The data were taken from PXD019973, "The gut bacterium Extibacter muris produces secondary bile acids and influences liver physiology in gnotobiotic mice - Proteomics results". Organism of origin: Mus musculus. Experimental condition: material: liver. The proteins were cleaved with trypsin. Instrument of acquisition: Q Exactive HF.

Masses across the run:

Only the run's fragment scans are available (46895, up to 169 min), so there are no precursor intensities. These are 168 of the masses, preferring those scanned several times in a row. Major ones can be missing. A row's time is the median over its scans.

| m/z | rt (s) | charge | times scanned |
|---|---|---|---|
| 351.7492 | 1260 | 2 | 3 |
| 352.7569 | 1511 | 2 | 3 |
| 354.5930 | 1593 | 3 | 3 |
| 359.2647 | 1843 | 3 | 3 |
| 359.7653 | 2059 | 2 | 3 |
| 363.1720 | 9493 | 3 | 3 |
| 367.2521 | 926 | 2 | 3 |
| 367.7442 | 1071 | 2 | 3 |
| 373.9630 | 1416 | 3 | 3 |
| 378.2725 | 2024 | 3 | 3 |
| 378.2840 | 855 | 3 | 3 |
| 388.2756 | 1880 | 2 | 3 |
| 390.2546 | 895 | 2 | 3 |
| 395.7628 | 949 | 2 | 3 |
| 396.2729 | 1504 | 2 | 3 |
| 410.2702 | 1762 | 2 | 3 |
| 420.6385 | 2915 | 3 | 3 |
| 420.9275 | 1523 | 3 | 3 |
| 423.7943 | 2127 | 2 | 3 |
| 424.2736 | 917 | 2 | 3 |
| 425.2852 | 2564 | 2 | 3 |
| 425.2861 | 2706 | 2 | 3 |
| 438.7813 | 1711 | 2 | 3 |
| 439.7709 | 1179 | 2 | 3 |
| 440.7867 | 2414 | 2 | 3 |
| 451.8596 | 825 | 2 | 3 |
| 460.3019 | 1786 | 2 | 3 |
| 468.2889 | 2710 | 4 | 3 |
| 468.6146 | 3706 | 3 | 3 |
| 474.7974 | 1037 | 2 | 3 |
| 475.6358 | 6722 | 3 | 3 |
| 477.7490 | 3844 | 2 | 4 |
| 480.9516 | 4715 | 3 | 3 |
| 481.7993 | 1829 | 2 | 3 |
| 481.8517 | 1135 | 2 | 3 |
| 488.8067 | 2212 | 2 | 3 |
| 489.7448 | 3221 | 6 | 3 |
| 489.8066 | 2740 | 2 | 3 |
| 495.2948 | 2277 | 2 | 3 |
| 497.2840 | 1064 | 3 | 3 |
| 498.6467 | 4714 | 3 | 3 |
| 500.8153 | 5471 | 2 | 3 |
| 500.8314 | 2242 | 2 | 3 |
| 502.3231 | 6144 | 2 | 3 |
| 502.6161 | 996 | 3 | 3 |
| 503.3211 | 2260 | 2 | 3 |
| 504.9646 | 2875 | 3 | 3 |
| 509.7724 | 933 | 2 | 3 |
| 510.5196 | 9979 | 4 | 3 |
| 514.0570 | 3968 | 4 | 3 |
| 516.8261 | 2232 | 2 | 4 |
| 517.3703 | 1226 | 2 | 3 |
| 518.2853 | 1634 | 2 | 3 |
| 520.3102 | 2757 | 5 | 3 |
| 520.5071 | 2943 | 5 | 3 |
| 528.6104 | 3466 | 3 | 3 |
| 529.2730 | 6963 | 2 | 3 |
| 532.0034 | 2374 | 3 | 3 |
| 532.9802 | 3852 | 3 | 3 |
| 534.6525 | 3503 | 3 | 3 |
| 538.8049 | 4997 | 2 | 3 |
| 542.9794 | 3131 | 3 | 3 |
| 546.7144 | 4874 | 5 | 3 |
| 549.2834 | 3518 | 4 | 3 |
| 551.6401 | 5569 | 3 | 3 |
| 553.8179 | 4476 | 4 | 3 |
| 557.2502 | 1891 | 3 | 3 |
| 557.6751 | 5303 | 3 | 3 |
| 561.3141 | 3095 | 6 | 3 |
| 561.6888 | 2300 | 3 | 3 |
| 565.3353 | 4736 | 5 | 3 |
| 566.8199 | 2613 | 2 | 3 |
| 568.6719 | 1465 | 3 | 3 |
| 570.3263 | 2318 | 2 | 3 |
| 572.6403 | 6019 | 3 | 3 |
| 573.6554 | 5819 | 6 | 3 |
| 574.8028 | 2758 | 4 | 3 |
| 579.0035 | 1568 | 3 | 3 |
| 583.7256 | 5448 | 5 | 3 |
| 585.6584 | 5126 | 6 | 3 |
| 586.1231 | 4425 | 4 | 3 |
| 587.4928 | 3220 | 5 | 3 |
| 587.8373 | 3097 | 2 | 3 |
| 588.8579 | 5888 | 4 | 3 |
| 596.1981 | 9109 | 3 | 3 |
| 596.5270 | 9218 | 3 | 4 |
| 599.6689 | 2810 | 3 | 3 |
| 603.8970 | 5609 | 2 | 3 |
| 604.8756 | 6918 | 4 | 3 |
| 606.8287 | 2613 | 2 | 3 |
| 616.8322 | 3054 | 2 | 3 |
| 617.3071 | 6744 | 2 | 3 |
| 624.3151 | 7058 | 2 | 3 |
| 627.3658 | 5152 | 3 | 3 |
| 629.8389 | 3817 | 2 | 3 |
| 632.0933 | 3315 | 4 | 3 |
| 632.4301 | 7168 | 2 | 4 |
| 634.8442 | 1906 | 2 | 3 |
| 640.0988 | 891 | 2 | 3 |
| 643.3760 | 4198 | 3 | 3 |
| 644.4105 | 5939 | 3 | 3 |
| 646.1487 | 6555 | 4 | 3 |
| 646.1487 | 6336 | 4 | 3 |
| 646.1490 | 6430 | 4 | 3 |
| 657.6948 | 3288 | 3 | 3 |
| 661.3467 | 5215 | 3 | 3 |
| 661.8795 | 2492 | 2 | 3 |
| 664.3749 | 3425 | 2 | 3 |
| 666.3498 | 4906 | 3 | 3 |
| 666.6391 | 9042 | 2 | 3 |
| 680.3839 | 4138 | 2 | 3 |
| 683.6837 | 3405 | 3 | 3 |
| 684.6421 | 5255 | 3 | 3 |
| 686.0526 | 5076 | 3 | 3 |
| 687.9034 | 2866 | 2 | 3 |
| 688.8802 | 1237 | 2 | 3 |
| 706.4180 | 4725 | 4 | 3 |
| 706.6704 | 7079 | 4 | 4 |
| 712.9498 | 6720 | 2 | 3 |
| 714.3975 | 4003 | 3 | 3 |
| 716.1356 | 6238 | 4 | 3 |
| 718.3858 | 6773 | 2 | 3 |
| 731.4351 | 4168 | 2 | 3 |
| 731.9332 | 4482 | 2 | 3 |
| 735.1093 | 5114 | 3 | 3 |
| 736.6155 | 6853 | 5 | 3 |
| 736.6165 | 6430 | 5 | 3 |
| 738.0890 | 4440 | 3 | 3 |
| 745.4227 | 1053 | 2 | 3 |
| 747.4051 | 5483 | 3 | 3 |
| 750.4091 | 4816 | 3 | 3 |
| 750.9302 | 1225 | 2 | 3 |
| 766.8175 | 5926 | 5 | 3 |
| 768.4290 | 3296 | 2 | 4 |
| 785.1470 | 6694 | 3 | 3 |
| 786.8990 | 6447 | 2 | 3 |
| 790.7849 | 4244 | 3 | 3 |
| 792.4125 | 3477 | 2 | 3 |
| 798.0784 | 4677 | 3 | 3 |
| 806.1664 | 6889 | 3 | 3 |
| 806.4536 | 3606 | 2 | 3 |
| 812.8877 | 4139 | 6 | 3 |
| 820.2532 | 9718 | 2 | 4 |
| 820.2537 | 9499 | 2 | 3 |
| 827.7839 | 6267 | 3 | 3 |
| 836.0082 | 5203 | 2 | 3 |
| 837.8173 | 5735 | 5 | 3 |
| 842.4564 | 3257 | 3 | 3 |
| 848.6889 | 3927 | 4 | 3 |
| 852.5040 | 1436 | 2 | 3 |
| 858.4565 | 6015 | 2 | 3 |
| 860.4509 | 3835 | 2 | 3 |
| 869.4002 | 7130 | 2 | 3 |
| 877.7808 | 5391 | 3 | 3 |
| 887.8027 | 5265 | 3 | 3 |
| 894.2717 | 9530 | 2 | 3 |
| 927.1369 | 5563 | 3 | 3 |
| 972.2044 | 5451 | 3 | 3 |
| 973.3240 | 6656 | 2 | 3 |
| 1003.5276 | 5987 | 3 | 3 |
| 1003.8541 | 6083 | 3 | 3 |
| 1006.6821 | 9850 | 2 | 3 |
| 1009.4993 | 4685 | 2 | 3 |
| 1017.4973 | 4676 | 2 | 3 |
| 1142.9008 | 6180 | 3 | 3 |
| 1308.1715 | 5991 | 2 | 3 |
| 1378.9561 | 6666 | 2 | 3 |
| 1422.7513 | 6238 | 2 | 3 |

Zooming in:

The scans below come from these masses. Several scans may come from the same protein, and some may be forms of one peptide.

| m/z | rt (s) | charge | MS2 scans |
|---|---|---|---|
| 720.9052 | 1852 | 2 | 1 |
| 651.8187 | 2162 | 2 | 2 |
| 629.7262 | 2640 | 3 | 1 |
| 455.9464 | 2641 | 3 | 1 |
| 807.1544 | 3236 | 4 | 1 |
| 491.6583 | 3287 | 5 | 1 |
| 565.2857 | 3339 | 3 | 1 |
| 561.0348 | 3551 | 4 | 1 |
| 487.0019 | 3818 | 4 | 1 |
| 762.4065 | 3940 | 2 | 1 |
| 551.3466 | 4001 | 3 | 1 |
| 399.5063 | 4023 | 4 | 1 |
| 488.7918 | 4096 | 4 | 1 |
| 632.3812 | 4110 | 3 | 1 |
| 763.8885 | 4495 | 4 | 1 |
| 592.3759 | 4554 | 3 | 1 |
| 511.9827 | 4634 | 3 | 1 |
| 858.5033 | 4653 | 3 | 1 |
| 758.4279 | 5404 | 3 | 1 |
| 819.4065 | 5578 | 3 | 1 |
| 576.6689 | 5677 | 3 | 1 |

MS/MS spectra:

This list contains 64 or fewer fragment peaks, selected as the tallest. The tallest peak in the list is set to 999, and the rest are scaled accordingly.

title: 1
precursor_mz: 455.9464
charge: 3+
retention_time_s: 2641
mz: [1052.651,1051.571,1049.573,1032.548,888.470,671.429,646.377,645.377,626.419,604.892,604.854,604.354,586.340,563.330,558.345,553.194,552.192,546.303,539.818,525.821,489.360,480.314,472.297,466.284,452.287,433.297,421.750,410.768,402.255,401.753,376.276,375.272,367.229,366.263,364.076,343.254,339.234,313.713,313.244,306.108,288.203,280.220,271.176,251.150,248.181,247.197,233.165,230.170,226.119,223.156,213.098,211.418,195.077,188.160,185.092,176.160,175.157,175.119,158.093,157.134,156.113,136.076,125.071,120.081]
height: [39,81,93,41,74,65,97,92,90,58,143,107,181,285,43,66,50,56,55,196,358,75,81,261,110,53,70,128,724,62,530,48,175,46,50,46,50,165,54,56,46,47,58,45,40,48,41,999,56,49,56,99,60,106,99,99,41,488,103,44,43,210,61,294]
First choice: (tmt)-K(tmt)TDQFLR
Probability: 0.98
Assignments: y_1+ +R 175.119, y_2+ +L 288.203, y_4+ +QF 563.330, b_3++ +(tmt)-K(tmt)TD 402.255, b_4++ +Q 466.284, b_5++ +F 539.818, y_1-NH3+ 158.093, y_2-NH3+ 271.176, y_4-NH3+ 546.303, immonium F 120.081, intact tag 230.170

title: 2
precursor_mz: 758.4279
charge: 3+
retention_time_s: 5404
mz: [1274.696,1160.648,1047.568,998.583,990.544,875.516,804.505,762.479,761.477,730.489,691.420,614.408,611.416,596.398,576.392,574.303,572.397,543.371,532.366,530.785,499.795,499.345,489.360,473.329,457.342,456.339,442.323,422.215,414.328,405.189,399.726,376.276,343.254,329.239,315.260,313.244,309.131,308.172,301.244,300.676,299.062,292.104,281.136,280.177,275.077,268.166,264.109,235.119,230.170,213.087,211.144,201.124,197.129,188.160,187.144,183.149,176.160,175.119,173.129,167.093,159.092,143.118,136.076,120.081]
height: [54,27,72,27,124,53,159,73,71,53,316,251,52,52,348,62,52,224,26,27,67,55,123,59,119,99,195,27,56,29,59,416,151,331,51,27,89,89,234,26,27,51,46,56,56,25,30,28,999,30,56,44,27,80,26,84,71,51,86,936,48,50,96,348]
First choice: (tmt)-VITAFNDDLNHLDSLK(tmt)
Probability: 0.90
Assignments: y_1+ +K(tmt) 376.276, y_2+ +L 489.360, y_3+ +S 576.392, y_4+ +D 691.420, y_5+ +L 804.505, b_1+ +(tmt)-V 329.239, b_2+ +I 442.323, b_3+ +T 543.371, b_4+ +A 614.408, b_5+ +F 761.477, b_6+ +N 875.516, b_7+ +D 990.544, b_4-H2O+ 596.398, a_1+ 301.244, a_2+ 414.328, SL-CO internal 173.129, SL internal 201.124, immonium F 120.081, intact tag 230.170

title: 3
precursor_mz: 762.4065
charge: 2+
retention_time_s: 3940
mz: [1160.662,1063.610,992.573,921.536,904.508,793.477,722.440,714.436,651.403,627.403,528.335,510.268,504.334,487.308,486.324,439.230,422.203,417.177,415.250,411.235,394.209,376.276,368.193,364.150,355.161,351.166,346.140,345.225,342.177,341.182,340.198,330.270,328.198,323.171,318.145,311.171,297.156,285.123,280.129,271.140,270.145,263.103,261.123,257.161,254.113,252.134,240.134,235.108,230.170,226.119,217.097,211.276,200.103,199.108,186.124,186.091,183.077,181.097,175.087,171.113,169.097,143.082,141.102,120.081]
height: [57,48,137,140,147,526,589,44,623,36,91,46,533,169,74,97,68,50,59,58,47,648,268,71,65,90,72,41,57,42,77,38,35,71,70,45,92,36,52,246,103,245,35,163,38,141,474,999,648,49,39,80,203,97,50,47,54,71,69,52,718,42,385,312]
First choice: DFTPAAQAAFQK(tmt)
Probability: 0.99
Assignments: y_1+ +K(tmt) 376.276, y_2+ +Q 504.334, y_3+ +F 651.403, y_4+ +A 722.440, y_5+ +A 793.477, y_6+ +Q 921.536, y_7+ +A 992.573, y_8+ +A 1063.610, y_9+ +P 1160.662, b_2+ +DF 263.103, b_3+ +T 364.150, y_2-H2O+ 486.324, y_2-NH3+ 487.308, y_6-NH3+ 904.508, b_3-H2O+ 346.140, a_2+ 235.108, PA-CO internal 141.102, AA internal 143.082, PA internal 169.097, TP-CO internal 171.113, TP-H2O internal 181.097, TP internal 199.108, AQ internal 200.103, PAA internal 240.134, TPA-H2O internal 252.134, TPA internal 270.145, AAQ internal 271.140, TPAA internal 341.182, AAQA internal 342.177, PAAQ internal 368.193, PAAQA internal 439.230, PAAQAA internal 510.268, immonium F 120.081, intact tag 230.170

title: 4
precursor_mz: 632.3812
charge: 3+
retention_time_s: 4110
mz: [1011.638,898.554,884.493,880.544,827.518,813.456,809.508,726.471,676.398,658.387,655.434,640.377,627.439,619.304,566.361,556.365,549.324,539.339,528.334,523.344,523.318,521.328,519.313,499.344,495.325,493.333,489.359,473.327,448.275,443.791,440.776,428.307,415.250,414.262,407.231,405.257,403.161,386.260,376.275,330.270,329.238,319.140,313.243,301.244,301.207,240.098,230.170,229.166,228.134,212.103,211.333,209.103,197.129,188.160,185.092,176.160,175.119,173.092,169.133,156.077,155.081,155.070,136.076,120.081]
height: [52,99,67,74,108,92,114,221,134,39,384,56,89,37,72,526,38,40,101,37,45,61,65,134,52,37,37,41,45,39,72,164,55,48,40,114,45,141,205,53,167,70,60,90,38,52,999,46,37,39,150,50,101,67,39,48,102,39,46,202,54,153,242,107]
First choice: (tmt)-VVAGVATALAHK(tmt)YH
Probability: 0.99
Assignments: y_1+ +H 156.077, y_2+ +Y 319.140, y_3+ +K(tmt) 676.398, y_4+ +H 813.456, y_4++ 407.231, y_5+ +A 884.493, b_1+ +(tmt)-V 329.238, b_2+ +V 428.307, b_3+ +A 499.344, b_4+ +G 556.365, b_5+ +V 655.434, b_6+ +A 726.471, b_7+ +T 827.518, b_8+ +A 898.554, b_9+ +L 1011.638, y_3-H2O+ 658.387, b_7-H2O+ 809.508, b_8-H2O+ 880.544, a_1+ 301.244, a_5+ 627.439, AT-H2O internal 155.081, AT internal 173.092, AH internal 209.103, VAG internal 228.134, K(tmt)Y-CO internal 493.333, HK(tmt) internal 495.325, K(tmt)Y internal 521.328, AHK(tmt) internal 566.361, immonium Y 136.076, intact tag 230.170

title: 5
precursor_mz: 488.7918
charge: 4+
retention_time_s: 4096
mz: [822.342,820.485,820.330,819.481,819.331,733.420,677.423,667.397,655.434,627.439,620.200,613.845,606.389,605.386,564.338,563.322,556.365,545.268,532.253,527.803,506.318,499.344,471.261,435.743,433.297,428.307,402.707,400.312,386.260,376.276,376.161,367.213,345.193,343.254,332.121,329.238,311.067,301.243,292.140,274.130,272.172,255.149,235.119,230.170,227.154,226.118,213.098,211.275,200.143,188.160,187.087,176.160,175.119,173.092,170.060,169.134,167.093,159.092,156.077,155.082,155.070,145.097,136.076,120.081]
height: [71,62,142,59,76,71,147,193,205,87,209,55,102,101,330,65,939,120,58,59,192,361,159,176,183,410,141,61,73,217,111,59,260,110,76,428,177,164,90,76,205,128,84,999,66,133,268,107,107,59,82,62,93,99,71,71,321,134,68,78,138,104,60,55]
Against scan 4, the neutral mass is about 57.02 Da heavier. Recurring here: that scan's b_1+, b_2+, b_3+, b_4+ and b_5+. Moved by the same mass, divided by the ion's charge: that scan's y_1+ to 213.098, y_2+ to 376.161, y_3+ to 733.420, y_4++ to 435.743.
First choice: (tmt)-VVAGVATALAHK(tmt)YH(cam)
Probability: 0.75
Other candidates: something else (0.25)
Assignments: y_1+ +H(cam) 213.098, y_2+ +Y 376.161, y_3+ +K(tmt) 733.420, y_3++ 367.213, y_4++ +H 435.743, y_5++ +A 471.261, y_6++ +L 527.803, y_7++ +A 563.322, y_8++ +T 613.845, b_1+ +(tmt)-V 329.238, b_2+ +V 428.307, b_3+ +A 499.344, b_4+ +G 556.365, b_5+ +V 655.434, a_1+ 301.243, a_2+ 400.312, a_5+ 627.439, immonium Y 136.076, intact tag 230.170

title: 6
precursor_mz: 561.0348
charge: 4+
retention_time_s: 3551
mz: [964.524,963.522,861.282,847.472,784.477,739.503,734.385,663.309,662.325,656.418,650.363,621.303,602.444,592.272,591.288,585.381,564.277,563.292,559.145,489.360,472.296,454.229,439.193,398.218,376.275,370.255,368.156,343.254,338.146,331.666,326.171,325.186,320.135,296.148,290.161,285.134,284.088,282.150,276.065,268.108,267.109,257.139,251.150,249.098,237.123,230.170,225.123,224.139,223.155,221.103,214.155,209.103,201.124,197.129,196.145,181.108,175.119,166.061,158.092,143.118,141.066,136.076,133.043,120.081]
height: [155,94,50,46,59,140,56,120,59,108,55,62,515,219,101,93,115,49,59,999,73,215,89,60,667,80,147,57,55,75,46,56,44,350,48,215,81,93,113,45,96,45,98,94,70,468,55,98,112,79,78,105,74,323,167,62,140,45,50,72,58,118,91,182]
First choice: none found

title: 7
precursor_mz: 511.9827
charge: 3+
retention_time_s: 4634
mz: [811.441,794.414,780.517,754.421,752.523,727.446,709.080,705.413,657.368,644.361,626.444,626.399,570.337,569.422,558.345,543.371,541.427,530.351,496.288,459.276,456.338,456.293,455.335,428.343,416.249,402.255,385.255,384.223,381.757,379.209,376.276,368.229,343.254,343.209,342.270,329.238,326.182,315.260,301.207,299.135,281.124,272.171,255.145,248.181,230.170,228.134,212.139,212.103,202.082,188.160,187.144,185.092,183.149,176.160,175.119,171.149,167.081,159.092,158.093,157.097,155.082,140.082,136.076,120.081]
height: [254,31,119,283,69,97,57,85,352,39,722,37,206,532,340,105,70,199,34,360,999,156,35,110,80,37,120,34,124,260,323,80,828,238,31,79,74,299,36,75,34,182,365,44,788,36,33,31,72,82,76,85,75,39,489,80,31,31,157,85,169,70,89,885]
First choice: (tmt)-LLLGPGPSNLAPR
Probability: 0.99
Assignments: y_1+ +R 175.119, y_2+ +P 272.171, y_3+ +A 343.209, y_4+ +L 456.293, y_5+ +N 570.337, y_6+ +S 657.368, y_7+ +P 754.421, y_8+ +G 811.441, b_1+ +(tmt)-L 343.254, b_2+ +L 456.338, b_3+ +L 569.422, b_4+ +G 626.444, b_6+ +PG 780.517, y_1-NH3+ 158.093, y_2-NH3+ 255.145, y_3-NH3+ 326.182, y_8-NH3+ 794.414, a_1+ 315.260, a_2+ 428.343, a_3+ 541.427, a_6+ 752.523, GP internal 155.082, PS-CO internal 157.097, PS-H2O internal 167.081, PS internal 185.092, SN internal 202.082, GPG internal 212.103, NL internal 228.134, PSN-H2O internal 281.124, PSN internal 299.135, intact tag 230.170

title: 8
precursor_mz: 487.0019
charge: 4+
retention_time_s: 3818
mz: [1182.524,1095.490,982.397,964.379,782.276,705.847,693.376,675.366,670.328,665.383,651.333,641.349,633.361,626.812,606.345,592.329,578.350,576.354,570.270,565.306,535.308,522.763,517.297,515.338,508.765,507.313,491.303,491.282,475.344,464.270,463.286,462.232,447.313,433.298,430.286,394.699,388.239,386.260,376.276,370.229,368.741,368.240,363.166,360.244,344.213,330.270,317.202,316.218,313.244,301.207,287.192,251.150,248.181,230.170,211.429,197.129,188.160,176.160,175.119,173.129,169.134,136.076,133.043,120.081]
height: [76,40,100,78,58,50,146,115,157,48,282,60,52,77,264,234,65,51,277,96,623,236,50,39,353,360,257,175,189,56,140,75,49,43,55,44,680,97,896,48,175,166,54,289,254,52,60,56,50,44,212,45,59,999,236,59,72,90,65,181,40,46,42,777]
First choice: (tmt)-GTFASLSELHC(cam)DK(tmt) with a sodium ion in place of a proton (+21.982 Da); the site is not settled
Probability: 0.90
Assignments: y_1+ +K(tmt) 376.276, y_2+ +D 491.303, y_3+ +C(cam) 651.333, y_4++ +H 394.699, y_7++ +SE(na)L 570.270, y_8++ +L 626.812, y_9++ +S 670.328, y_10++ +A 705.847, b_1+ +(tmt)-G 287.192, b_2+ +T 388.239, b_3+ +F 535.308, b_4+ +A 606.345, b_5+ +S 693.376, b_2-H2O+ 370.229, b_3-H2O+ 517.297, b_5-H2O+ 675.366, a_2+ 360.244, a_3+ 507.313, a_4+ 578.350, a_5+ 665.383, LH internal 251.150, immonium F 120.081, immonium C(cam) 133.043, intact tag 230.170

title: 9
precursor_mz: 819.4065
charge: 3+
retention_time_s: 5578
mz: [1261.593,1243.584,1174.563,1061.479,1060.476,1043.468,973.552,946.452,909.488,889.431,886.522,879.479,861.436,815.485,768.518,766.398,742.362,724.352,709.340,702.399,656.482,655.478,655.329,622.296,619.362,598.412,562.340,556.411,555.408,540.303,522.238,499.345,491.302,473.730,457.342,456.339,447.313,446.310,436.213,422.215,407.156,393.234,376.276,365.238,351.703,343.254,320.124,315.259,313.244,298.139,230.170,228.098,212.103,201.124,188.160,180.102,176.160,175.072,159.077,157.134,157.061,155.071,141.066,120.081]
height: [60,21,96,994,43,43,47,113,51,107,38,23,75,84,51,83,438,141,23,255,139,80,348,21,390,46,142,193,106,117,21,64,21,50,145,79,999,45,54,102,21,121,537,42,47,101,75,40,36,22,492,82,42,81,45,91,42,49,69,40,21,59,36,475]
First choice: (tmt)-YFDSFGDLSSASAIM(ox)GN(deam)AK(tmt)
Probability: 0.99
Assignments: y_1+ +K(tmt) 376.276, y_2+ +A 447.313, y_3+ +N(deam) 562.340, y_4+ +G 619.362, y_5+ +M(ox) 766.398, y_6+ +I 879.479, b_1+ +(tmt)-Y 393.234, b_2+ +F 540.303, b_3+ +D 655.329, b_4+ +S 742.362, b_5+ +F 889.431, b_6+ +G 946.452, b_7+ +D 1061.479, b_8+ +L 1174.563, b_9+ +S 1261.593, y_5-CH4SO+ 702.399, y_6-CH4SO+ 815.485, y_7-CH4SO+ 886.522, y_8-CH4SO+ 973.552, b_4-H2O+ 724.352, b_7-H2O+ 1043.468, b_9-H2O+ 1243.584, a_1+ 365.238, a_5+ 861.436, SA-H2O internal 141.066, SS-H2O internal 157.061, SA internal 159.077, SS internal 175.072, LS internal 201.124, FGD internal 320.124, DSFG internal 407.156, immonium F 120.081, intact tag 230.170

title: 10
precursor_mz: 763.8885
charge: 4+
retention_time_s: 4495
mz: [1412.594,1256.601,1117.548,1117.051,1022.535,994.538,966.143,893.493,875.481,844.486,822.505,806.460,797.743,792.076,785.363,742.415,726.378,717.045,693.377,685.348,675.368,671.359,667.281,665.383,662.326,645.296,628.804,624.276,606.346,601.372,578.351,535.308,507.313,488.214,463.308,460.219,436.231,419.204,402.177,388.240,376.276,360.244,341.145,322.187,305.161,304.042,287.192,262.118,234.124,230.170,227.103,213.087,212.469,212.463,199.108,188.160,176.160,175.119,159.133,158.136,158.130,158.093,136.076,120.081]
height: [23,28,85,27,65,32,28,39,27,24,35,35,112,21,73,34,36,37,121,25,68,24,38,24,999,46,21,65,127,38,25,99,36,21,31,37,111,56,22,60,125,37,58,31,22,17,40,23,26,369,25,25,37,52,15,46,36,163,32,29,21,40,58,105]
Compared with scan 8, the neutral mass is about 1107.55 Da heavier. The peaks in common include scan 8's b_1+, b_2+, b_3+, b_4+ and b_5+.
First choice: (tmt)-GTFASLSELHC(cam)DK(tmt)LHVDPENFR + a sodium ion in place of a proton (+21.982 Da) (site open)
Probability: 0.90
Assignments: y_1+ +R 175.119, y_2+ +F 322.187, y_3+ +N 436.231, y_5+ +PE 662.326, y_10++ 742.415, b_1+ +(tmt)-G 287.192, b_2+ +T 388.240, b_3+ +F 535.308, b_4+ +A 606.346, b_5+ +S 693.377, b_6+ +L 806.460, b_7+ +S 893.493, b_8+ +E 1022.535, b_12++ 785.363, b_15+++ +K(tmt)LH 726.378, b_17+++ +VD 797.743, y_1-NH3+ 158.093, y_2-NH3+ 305.161, y_3-NH3+ 419.204, y_5-NH3+ 645.296, b_5-H2O+ 675.368, b_7-H2O+ 875.481, a_2+ 360.244, a_3+ 507.313, a_4+ 578.351, a_5+ 665.383, a_8+ 994.538, PE-CO internal 199.108, DP internal 213.087, PE internal 227.103, NF-CO internal 234.124, NF internal 262.118, PEN internal 341.145, PENF internal 488.214, immonium F 120.081, intact tag 230.170

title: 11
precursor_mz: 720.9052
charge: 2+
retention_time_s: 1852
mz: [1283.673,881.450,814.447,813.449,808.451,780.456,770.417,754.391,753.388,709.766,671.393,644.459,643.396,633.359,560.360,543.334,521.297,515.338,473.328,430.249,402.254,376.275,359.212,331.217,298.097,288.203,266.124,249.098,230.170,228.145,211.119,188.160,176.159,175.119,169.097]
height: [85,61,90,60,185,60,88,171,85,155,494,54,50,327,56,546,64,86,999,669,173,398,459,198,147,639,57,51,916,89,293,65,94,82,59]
First choice: (tmt)-EALQHC(cam)PK(tmt)
Probability: 0.99
Assignments: y_1+ +K(tmt) 376.275, y_2+ +P 473.328, y_3+ +C(cam) 633.359, y_4+ +H 770.417, b_1+ +(tmt)-E 359.212, b_2+ +A 430.249, b_3+ +L 543.334, b_4+ +Q 671.393, b_5+ +H 808.451, y_4-NH3+ 753.388, y_5-NH3+ 881.450, a_1+ 331.217, a_2+ 402.254, a_3+ 515.338, a_4+ 643.396, a_5+ 780.456, QH internal 266.124, HC(cam) internal 298.097, intact tag 230.170

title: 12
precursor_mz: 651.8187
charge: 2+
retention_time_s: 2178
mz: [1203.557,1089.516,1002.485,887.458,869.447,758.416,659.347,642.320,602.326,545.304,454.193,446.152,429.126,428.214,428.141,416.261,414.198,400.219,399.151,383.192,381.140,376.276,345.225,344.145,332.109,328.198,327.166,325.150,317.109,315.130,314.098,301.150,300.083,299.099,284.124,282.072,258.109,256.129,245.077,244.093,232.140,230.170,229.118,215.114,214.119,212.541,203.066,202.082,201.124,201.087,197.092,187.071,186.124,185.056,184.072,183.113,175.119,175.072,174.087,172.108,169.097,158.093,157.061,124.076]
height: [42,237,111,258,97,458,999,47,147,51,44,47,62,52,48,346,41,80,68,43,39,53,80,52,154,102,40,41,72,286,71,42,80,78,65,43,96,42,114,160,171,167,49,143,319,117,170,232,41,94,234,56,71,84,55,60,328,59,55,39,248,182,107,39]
First choice: VNSDEVGGEALGR
Probability: 0.99
Assignments: y_1+ +R 175.119, y_2+ +G 232.140, y_3+ +L 345.225, y_4+ +A 416.261, y_5+ +E 545.304, y_6+ +G 602.326, y_7+ +G 659.347, y_8+ +V 758.416, y_9+ +E 887.458, y_10+ +D 1002.485, y_11+ +S 1089.516, y_12+ +N 1203.557, b_2+ +VN 214.119, b_3+ +S 301.150, y_1-NH3+ 158.093, y_2-NH3+ 215.114, y_3-NH3+ 328.198, y_7-NH3+ 642.320, y_9-H2O+ 869.447, b_2-NH3+ 197.092, b_3-NH3+ 284.124, b_4-NH3+ 399.151, a_2+ 186.124, NS-CO internal 174.087, SD-CO internal 175.072, NS-H2O internal 184.072, SD-H2O internal 185.056, GE internal 187.071, EA internal 201.087, EV-CO internal 201.124, NS internal 202.082, SD internal 203.066, EV internal 229.118, GGE internal 244.093, DE internal 245.077, GEA internal 258.109, NSD-H2O internal 299.099, SDE-H2O internal 314.098, GGEA internal 315.130, NSD internal 317.109, SDE internal 332.109, DEV internal 344.145, NSDE internal 446.152

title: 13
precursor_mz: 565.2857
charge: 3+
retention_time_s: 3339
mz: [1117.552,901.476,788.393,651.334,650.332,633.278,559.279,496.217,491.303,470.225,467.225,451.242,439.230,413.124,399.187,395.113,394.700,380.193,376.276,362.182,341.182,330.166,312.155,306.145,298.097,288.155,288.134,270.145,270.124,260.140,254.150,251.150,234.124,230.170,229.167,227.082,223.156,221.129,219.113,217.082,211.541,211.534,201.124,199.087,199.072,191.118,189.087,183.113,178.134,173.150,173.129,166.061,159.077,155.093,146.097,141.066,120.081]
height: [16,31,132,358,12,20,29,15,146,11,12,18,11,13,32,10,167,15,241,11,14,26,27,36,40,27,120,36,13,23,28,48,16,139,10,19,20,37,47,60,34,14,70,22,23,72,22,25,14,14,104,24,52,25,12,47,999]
Compared with scan 8, the neutral mass is about 251.14 Da lighter. Shared peaks include scan 8's y_1+, y_2+, y_3+ and y_4++.
First choice: GTFASLSELHC(cam)DK(tmt)
Probability: 0.99
Assignments: y_1+ +K(tmt) 376.276, y_2+ +D 491.303, y_3+ +C(cam) 651.334, y_4+ +H 788.393, y_4++ 394.700, y_5+ +L 901.476, y_5++ 451.242, y_7+ +SE 1117.552, y_7++ 559.279, b_2+ +GT 159.077, b_3+ +F 306.145, y_9-H2O++ 650.332, b_2-H2O+ 141.066, b_3-H2O+ 288.134, SL-CO internal 173.129, SL-H2O internal 183.113, SE-CO internal 189.087, FA-CO internal 191.118, SE-H2O internal 199.072, SL internal 201.124, SE internal 217.082, FA internal 219.113, LH-CO internal 223.156, LH internal 251.150, SLS-H2O internal 270.145, SLS internal 288.155, HC(cam) internal 298.097, LSE-H2O internal 312.155, LSE internal 330.166, ELH-H2O internal 362.182, ELH internal 380.193, HC(cam)D internal 413.124, SELH internal 467.225, immonium F 120.081, intact tag 230.170

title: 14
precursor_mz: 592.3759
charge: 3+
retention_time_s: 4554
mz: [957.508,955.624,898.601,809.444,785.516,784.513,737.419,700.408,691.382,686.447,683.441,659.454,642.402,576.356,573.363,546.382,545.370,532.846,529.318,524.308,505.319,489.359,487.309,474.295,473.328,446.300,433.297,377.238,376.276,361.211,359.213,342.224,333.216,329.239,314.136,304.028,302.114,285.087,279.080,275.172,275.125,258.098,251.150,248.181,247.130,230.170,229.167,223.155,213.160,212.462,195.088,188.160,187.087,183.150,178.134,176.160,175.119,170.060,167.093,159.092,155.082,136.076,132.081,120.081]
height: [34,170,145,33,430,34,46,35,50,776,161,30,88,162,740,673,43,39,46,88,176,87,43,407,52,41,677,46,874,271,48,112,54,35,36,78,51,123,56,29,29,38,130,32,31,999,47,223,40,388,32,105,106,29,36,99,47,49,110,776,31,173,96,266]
First choice: (tmt)-MIVIVLGHHLGK(tmt)
Probability: 0.99
Assignments: y_1+ +K(tmt) 376.276, y_2+ +G 433.297, y_3+ +L 546.382, y_4+ +H 683.441, y_4++ 342.224, b_1+ +(tmt)-M 361.211, b_2+ +I 474.295, b_3+ +V 573.363, b_4+ +I 686.447, b_5+ +V 785.516, b_6+ +L 898.601, b_7+ +G 955.624, a_1+ 333.216, a_2+ 446.300, a_3+ 545.370, GH-CO internal 167.093, GH internal 195.088, IV internal 213.160, HL-CO internal 223.155, HH-CO internal 247.130, HL internal 251.150, HH internal 275.125, intact tag 230.170

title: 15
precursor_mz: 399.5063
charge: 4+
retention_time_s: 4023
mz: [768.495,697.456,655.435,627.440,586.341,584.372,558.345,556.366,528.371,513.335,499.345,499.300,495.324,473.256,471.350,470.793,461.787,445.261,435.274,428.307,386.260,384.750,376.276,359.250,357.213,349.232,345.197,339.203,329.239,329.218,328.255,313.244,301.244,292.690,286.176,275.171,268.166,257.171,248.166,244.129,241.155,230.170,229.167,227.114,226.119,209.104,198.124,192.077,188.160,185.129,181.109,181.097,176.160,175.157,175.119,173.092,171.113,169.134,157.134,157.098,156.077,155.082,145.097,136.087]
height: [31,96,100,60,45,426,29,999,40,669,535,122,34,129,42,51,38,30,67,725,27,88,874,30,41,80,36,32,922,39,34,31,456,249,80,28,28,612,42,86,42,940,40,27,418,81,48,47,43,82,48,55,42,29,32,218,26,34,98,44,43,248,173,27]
Against scan 4, the neutral mass is about 300.13 Da lighter. The peaks in common include scan 4's b_1+, b_2+, b_3+, b_4+ and b_5+. Shifted by that mass, divided by the ion's charge: that scan's y_3+ to 376.276 (y_1+ here), y_4+ to 513.335 (y_2+ here), y_4++ to 257.171 (y_2++ here), y_5+ to 584.372 (y_3+ here).
First choice: (tmt)-VVAGVATALAHK(tmt)
Probability: 0.99
Assignments: y_1+ +K(tmt) 376.276, y_2+ +H 513.335, y_2++ 257.171, y_3+ +A 584.372, y_3++ 292.690, y_4+ +L 697.456, y_4++ 349.232, y_5+ +A 768.495, y_5++ 384.750, y_6++ +T 435.274, y_7++ +A 470.793, b_1+ +(tmt)-V 329.239, b_2+ +V 428.307, b_3+ +A 499.345, b_4+ +G 556.366, b_5+ +V 655.435, y_1-NH3+ 359.250, y_2-H2O+ 495.324, y_7-H2O++ 461.787, a_1+ 301.244, a_3+ 471.350, a_4+ 528.371, a_5+ 627.440, AT-CO internal 145.097, AT-H2O internal 155.082, GV internal 157.098, AL-CO internal 157.134, VA internal 171.113, AT internal 173.092, AH-CO internal 181.109, AL internal 185.129, AH internal 209.104, ATA-H2O internal 226.119, ATA internal 244.129, TAL-H2O internal 268.166, TAL internal 286.176, ATAL internal 357.213, intact tag 230.170

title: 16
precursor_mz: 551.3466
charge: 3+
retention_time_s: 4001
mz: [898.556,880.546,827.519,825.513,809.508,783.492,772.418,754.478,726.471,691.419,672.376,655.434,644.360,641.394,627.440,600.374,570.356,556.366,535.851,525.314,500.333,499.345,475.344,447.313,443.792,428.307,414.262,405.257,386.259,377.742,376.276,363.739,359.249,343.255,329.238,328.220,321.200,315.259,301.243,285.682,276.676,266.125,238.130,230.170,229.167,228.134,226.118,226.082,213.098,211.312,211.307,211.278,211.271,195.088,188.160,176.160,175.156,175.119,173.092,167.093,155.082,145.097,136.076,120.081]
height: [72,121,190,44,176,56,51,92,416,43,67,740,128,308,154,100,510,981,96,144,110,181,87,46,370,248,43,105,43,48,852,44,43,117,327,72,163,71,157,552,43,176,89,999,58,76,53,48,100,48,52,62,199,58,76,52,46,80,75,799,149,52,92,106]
Relative to scan 15, this peptide measures about 57.02 Da heavier. Shared peaks include scan 15's b_1+, b_2+, b_3+, b_4+, b_5+ and y_1+. Shifted by that mass, divided by the ion's charge: that scan's y_2+ to 570.356, y_2++ to 285.682, y_3+ to 641.394, y_3++ to 321.200, y_4+ to 754.478.
First choice: (tmt)-VVAGVATALAH(cam)K(tmt)
Probability: 0.90
Assignments: y_1+ +K(tmt) 376.276, y_2+ +H(cam) 570.356, y_2++ 285.682, y_3+ +A 641.394, y_3++ 321.200, y_4+ +L 754.478, y_4++ 377.742, y_5+ +A 825.513, b_1+ +(tmt)-V 329.238, b_2+ +V 428.307, b_3+ +A 499.345, b_4+ +G 556.366, b_5+ +V 655.434, b_6+ +A 726.471, b_7+ +T 827.519, b_8+ +A 898.556, y_1-NH3+ 359.249, b_7-H2O+ 809.508, b_8-H2O+ 880.546, a_1+ 301.243, a_5+ 627.440, AT-CO internal 145.097, AT-H2O internal 155.082, AT internal 173.092, VAG internal 228.134, AH(cam)-CO internal 238.130, AH(cam) internal 266.125, intact tag 230.170

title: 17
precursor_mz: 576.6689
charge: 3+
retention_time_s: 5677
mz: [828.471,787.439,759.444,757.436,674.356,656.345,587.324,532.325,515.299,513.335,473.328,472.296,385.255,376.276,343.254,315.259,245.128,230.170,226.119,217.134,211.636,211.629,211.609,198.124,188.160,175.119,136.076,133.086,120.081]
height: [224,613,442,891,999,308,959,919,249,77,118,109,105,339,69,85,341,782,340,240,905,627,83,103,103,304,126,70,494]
First choice: (tmt)-LEDSLLAPQPFLR
Probability: 0.99
Assignments: y_1+ +R 175.119, y_4+ +PFL 532.325, y_6+ +PQ 757.436, y_7+ +A 828.471, b_1+ +(tmt)-L 343.254, b_2+ +E 472.296, b_3+ +D 587.324, b_4+ +S 674.356, b_5+ +L 787.439, y_4-NH3+ 515.299, b_4-H2O+ 656.345, a_1+ 315.259, a_5+ 759.444, PQ-CO internal 198.124, PF-CO internal 217.134, PQ internal 226.119, PF internal 245.128, immonium F 120.081, intact tag 230.170

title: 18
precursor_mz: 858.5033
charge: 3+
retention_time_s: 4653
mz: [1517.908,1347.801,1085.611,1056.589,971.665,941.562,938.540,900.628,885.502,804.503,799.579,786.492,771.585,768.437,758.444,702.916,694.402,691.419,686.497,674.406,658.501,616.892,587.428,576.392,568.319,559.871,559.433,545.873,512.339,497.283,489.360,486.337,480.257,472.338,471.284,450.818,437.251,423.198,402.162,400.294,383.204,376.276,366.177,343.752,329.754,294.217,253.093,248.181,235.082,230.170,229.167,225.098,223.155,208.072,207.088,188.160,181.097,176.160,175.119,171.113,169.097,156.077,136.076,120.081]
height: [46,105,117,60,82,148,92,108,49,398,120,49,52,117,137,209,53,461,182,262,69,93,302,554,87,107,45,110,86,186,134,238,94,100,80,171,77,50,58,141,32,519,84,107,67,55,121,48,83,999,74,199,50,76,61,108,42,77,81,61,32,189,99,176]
First choice: (tmt)-K(tmt)VITAFNDGLN(deam)HLDSLK(tmt)
Probability: 0.99
Assignments: y_1+ +K(tmt) 376.276, y_2+ +L 489.360, y_3+ +S 576.392, y_4+ +D 691.419, y_5+ +L 804.503, y_6+ +H 941.562, y_6++ 471.284, y_7+ +N(deam) 1056.589, b_1+ +(tmt)-K(tmt) 587.428, b_1++ 294.217, b_2+ +V 686.497, b_2++ 343.752, b_3+ +I 799.579, b_3++ 400.294, b_4+ +T 900.628, b_4++ 450.818, b_5+ +A 971.665, b_5++ 486.337, b_6++ +F 559.871, b_7++ +N 616.892, b_8+ +D 1347.801, b_8++ 674.406, b_9++ +G 702.916, b_10+ +L 1517.908, b_12++ +N(deam)H 885.502, y_2-NH3+ 472.338, y_5-H2O+ 786.492, b_9-NH3++ 694.402, a_1+ 559.433, a_2+ 658.501, a_3+ 771.585, GL internal 171.113, N(deam)H-CO internal 225.098, N(deam)H internal 253.093, LN(deam)H internal 366.177, GLN(deam)H internal 423.198, immonium F 120.081, intact tag 230.170

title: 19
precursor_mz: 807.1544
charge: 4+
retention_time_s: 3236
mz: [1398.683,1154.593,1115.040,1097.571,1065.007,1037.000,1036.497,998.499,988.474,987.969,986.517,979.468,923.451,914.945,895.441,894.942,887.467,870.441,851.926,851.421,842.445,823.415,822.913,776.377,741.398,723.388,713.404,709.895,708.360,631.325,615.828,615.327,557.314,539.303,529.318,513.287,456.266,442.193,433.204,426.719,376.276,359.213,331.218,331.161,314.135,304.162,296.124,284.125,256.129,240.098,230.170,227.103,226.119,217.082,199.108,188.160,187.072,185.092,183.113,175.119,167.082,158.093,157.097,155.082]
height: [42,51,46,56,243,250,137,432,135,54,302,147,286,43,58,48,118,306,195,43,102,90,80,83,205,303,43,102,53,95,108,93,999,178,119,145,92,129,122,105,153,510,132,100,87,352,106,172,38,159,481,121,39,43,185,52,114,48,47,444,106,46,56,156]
First choice: (tmt)-EPTPSEQVGPEGSGSAAGESRPILTEEER
Probability: 0.90
Assignments: y_1+ +R 175.119, y_2+ +E 304.162, y_3+ +E 433.204, y_6+ +LTE 776.377, y_8+ +PI 986.517, y_10++ +SR 615.327, y_12++ +GE 708.360, y_15++ +SAA 822.913, y_16++ +G 851.421, y_17++ +S 894.942, y_18++ +G 923.451, y_19++ +E 987.969, y_20++ +P 1036.497, y_21++ +G 1065.007, b_1+ +(tmt)-E 359.213, b_2+ +P 456.266, b_3+ +T 557.314, b_5+ +PS 741.398, b_6+ +E 870.441, b_7+ +Q 998.499, b_8+ +V 1097.571, b_9+ +G 1154.593, y_1-NH3+ 158.093, y_12-NH3+ 1398.683, y_18-NH3++ 914.945, y_19-NH3++ 979.468, b_3-H2O+ 539.303, b_5-H2O+ 723.388, a_1+ 331.218, a_3+ 529.318, a_5+ 713.404, a_6+ 842.445, GP internal 155.082, VG internal 157.097, PS-H2O internal 167.082, PS internal 185.092, EG internal 187.072, PT internal 199.108, SE internal 217.082, PE internal 227.103, GPE internal 284.125, PSE-H2O internal 296.124, PSE internal 314.135, PSEQ internal 442.193, intact tag 230.170, y_10++ isotope 615.828, y_15++ isotope 823.415, y_17++ isotope 895.441, y_20++ isotope 1037.000

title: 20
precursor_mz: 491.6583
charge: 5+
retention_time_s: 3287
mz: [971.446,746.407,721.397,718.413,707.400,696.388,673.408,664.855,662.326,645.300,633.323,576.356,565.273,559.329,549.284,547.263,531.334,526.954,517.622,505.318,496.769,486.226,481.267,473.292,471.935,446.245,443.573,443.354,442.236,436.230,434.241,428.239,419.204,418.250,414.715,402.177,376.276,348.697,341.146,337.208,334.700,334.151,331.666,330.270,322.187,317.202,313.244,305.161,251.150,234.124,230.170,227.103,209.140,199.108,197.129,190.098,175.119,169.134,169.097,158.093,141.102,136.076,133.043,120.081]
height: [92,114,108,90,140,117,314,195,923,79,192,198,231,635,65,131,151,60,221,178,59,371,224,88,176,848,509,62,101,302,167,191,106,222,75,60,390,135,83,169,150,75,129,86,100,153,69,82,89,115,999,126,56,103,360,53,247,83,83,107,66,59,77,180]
Compared with scan 10, the neutral mass is about 598.27 Da lighter. Shared peaks include that scan's y_1+, y_2+, y_3+ and y_5+. Moved by the same mass, divided by the ion's charge: scan 10's b_12++ to 486.226 (b_6++ here), b_15+++ to 526.954 (b_9+++ here).
First choice: (tmt)-SELHC(cam)DK(tmt)LHVDPENFR
Probability: 0.99
Assignments: y_1+ +R 175.119, y_2+ +F 322.187, y_3+ +N 436.230, y_4+ +E 565.273, y_5+ +P 662.326, y_5++ 331.666, b_1+ +(tmt)-S 317.202, b_2+ +E 446.245, b_3+ +L 559.329, b_4+ +H 696.388, b_4++ 348.697, b_6+ +C(cam)D 971.446, b_6++ 486.226, b_7++ +K(tmt) 664.855, b_7+++ 443.573, b_8++ +L 721.397, b_8+++ 481.267, b_9+++ +H 526.954, y_1-NH3+ 158.093, y_2-NH3+ 305.161, y_3-NH3+ 419.204, y_4-H2O+ 547.263, y_5-NH3+ 645.300, b_2-H2O+ 428.239, a_2+ 418.250, a_3+ 531.334, PE-CO internal 199.108, PE internal 227.103, LH internal 251.150, PEN internal 341.146, DK(tmt) internal 473.292, C(cam)DK(tmt) internal 633.323, C(cam)DK(tmt)L internal 746.407, immonium F 120.081, immonium C(cam) 133.043, intact tag 230.170

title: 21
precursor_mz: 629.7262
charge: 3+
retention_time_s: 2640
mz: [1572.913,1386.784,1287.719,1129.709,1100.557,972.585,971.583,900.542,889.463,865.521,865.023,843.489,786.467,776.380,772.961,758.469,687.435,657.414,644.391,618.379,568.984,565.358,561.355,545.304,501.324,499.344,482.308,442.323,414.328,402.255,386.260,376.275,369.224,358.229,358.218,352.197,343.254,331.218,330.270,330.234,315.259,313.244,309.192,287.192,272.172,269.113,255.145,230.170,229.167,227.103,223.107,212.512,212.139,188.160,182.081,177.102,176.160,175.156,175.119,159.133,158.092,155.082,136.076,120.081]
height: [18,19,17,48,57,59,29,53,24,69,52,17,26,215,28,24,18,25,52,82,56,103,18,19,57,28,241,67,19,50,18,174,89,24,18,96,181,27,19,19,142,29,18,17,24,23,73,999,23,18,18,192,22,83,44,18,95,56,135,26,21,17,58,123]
First choice: (tmt)-LVGGTTPGK(tmt)GGQK(tmt)
Probability: 0.99
Assignments: y_1+ +K(tmt) 376.275, y_3+ +GQ 561.355, y_4+ +G 618.379, y_7+ +PGK(tmt) 1129.709, y_7++ 565.358, y_12++ 772.961, b_1+ +(tmt)-L 343.254, b_2+ +V 442.323, b_3+ +G 499.344, b_5+ +GT 657.414, a_1+ 315.259, a_2+ 414.328, intact tag 230.170

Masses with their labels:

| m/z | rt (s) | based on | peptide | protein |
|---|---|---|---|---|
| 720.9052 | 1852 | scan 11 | (tmt)-EALQHC(cam)PK(tmt) | Agxt |
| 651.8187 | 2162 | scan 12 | VNSDEVGGEALGR | Hbb-b1 (or a close relative) |
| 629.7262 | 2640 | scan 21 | (tmt)-LVGGTTPGK(tmt)GGQK(tmt) | Suclg1 |
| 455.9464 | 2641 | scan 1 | (tmt)-K(tmt)TDQFLR | Coq9 |
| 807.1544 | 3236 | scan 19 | (tmt)-EPTPSEQVGPEGSGSAAGESRPILTEEER | Ubxn1 |
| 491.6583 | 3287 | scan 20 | (tmt)-SELHC(cam)DK(tmt)LHVDPENFR | Hbb-b1 (or a close relative) |
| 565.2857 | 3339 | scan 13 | GTFASLSELHC(cam)DK(tmt) | Hbb-b1 (or a close relative) |
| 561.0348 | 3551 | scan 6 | unknown | - |
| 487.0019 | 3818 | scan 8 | (tmt)-GTFASLSELHC(cam)DK(tmt) with a sodium ion in place of a proton (+21.982 Da); the site is not settled | Hbb-b1 (or a close relative) |
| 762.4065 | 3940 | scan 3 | DFTPAAQAAFQK(tmt) | Hbb-b1 (or a close relative) |
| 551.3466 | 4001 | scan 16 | (tmt)-VVAGVATALAH(cam)K(tmt) | Hbb-b1 (or a close relative) |
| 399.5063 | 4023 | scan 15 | (tmt)-VVAGVATALAHK(tmt) | Hbb-b1 (or a close relative) |
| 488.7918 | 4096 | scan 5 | (tmt)-VVAGVATALAHK(tmt)YH(cam) (uncertain) | Hbb-b1 (or a close relative), if the peptide is right |
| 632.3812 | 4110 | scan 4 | (tmt)-VVAGVATALAHK(tmt)YH | Hbb-b1 (or a close relative) |
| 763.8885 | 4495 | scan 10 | (tmt)-GTFASLSELHC(cam)DK(tmt)LHVDPENFR with a sodium ion in place of a proton (+21.982 Da) (unlocalised) | Hbb-b1 (or a close relative) |
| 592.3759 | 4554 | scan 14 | (tmt)-MIVIVLGHHLGK(tmt) | Hbb-b1 (or a close relative) |
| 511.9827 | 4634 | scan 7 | (tmt)-LLLGPGPSNLAPR | Agxt |
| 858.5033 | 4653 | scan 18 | (tmt)-K(tmt)VITAFNDGLN(deam)HLDSLK(tmt) | Hbb-b1 (or a close relative) |
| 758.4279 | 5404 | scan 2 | (tmt)-VITAFNDDLNHLDSLK(tmt) | a variant or close relative of Hbb-b1 |
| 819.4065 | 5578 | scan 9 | (tmt)-YFDSFGDLSSASAIM(ox)GN(deam)AK(tmt) | Hbb-b1 (or a close relative) |
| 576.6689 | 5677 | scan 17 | (tmt)-LEDSLLAPQPFLR | Lrg1 |

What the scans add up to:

- Scans 2, 3, 4, 8, 9, 10, 12, 13, 14, 15, 16, 18 and 20: 11 peptides of Hemoglobin subunit beta-1 (Hbb-b1, P02088) or of its close relatives. Scan 5 may belong here too.
- Scans 7 and 11: 2 peptides of Alanine--glyoxylate aminotransferase (Agxt, O35423). These scans cover residues 46-58 and 404-411 of its 414 residues.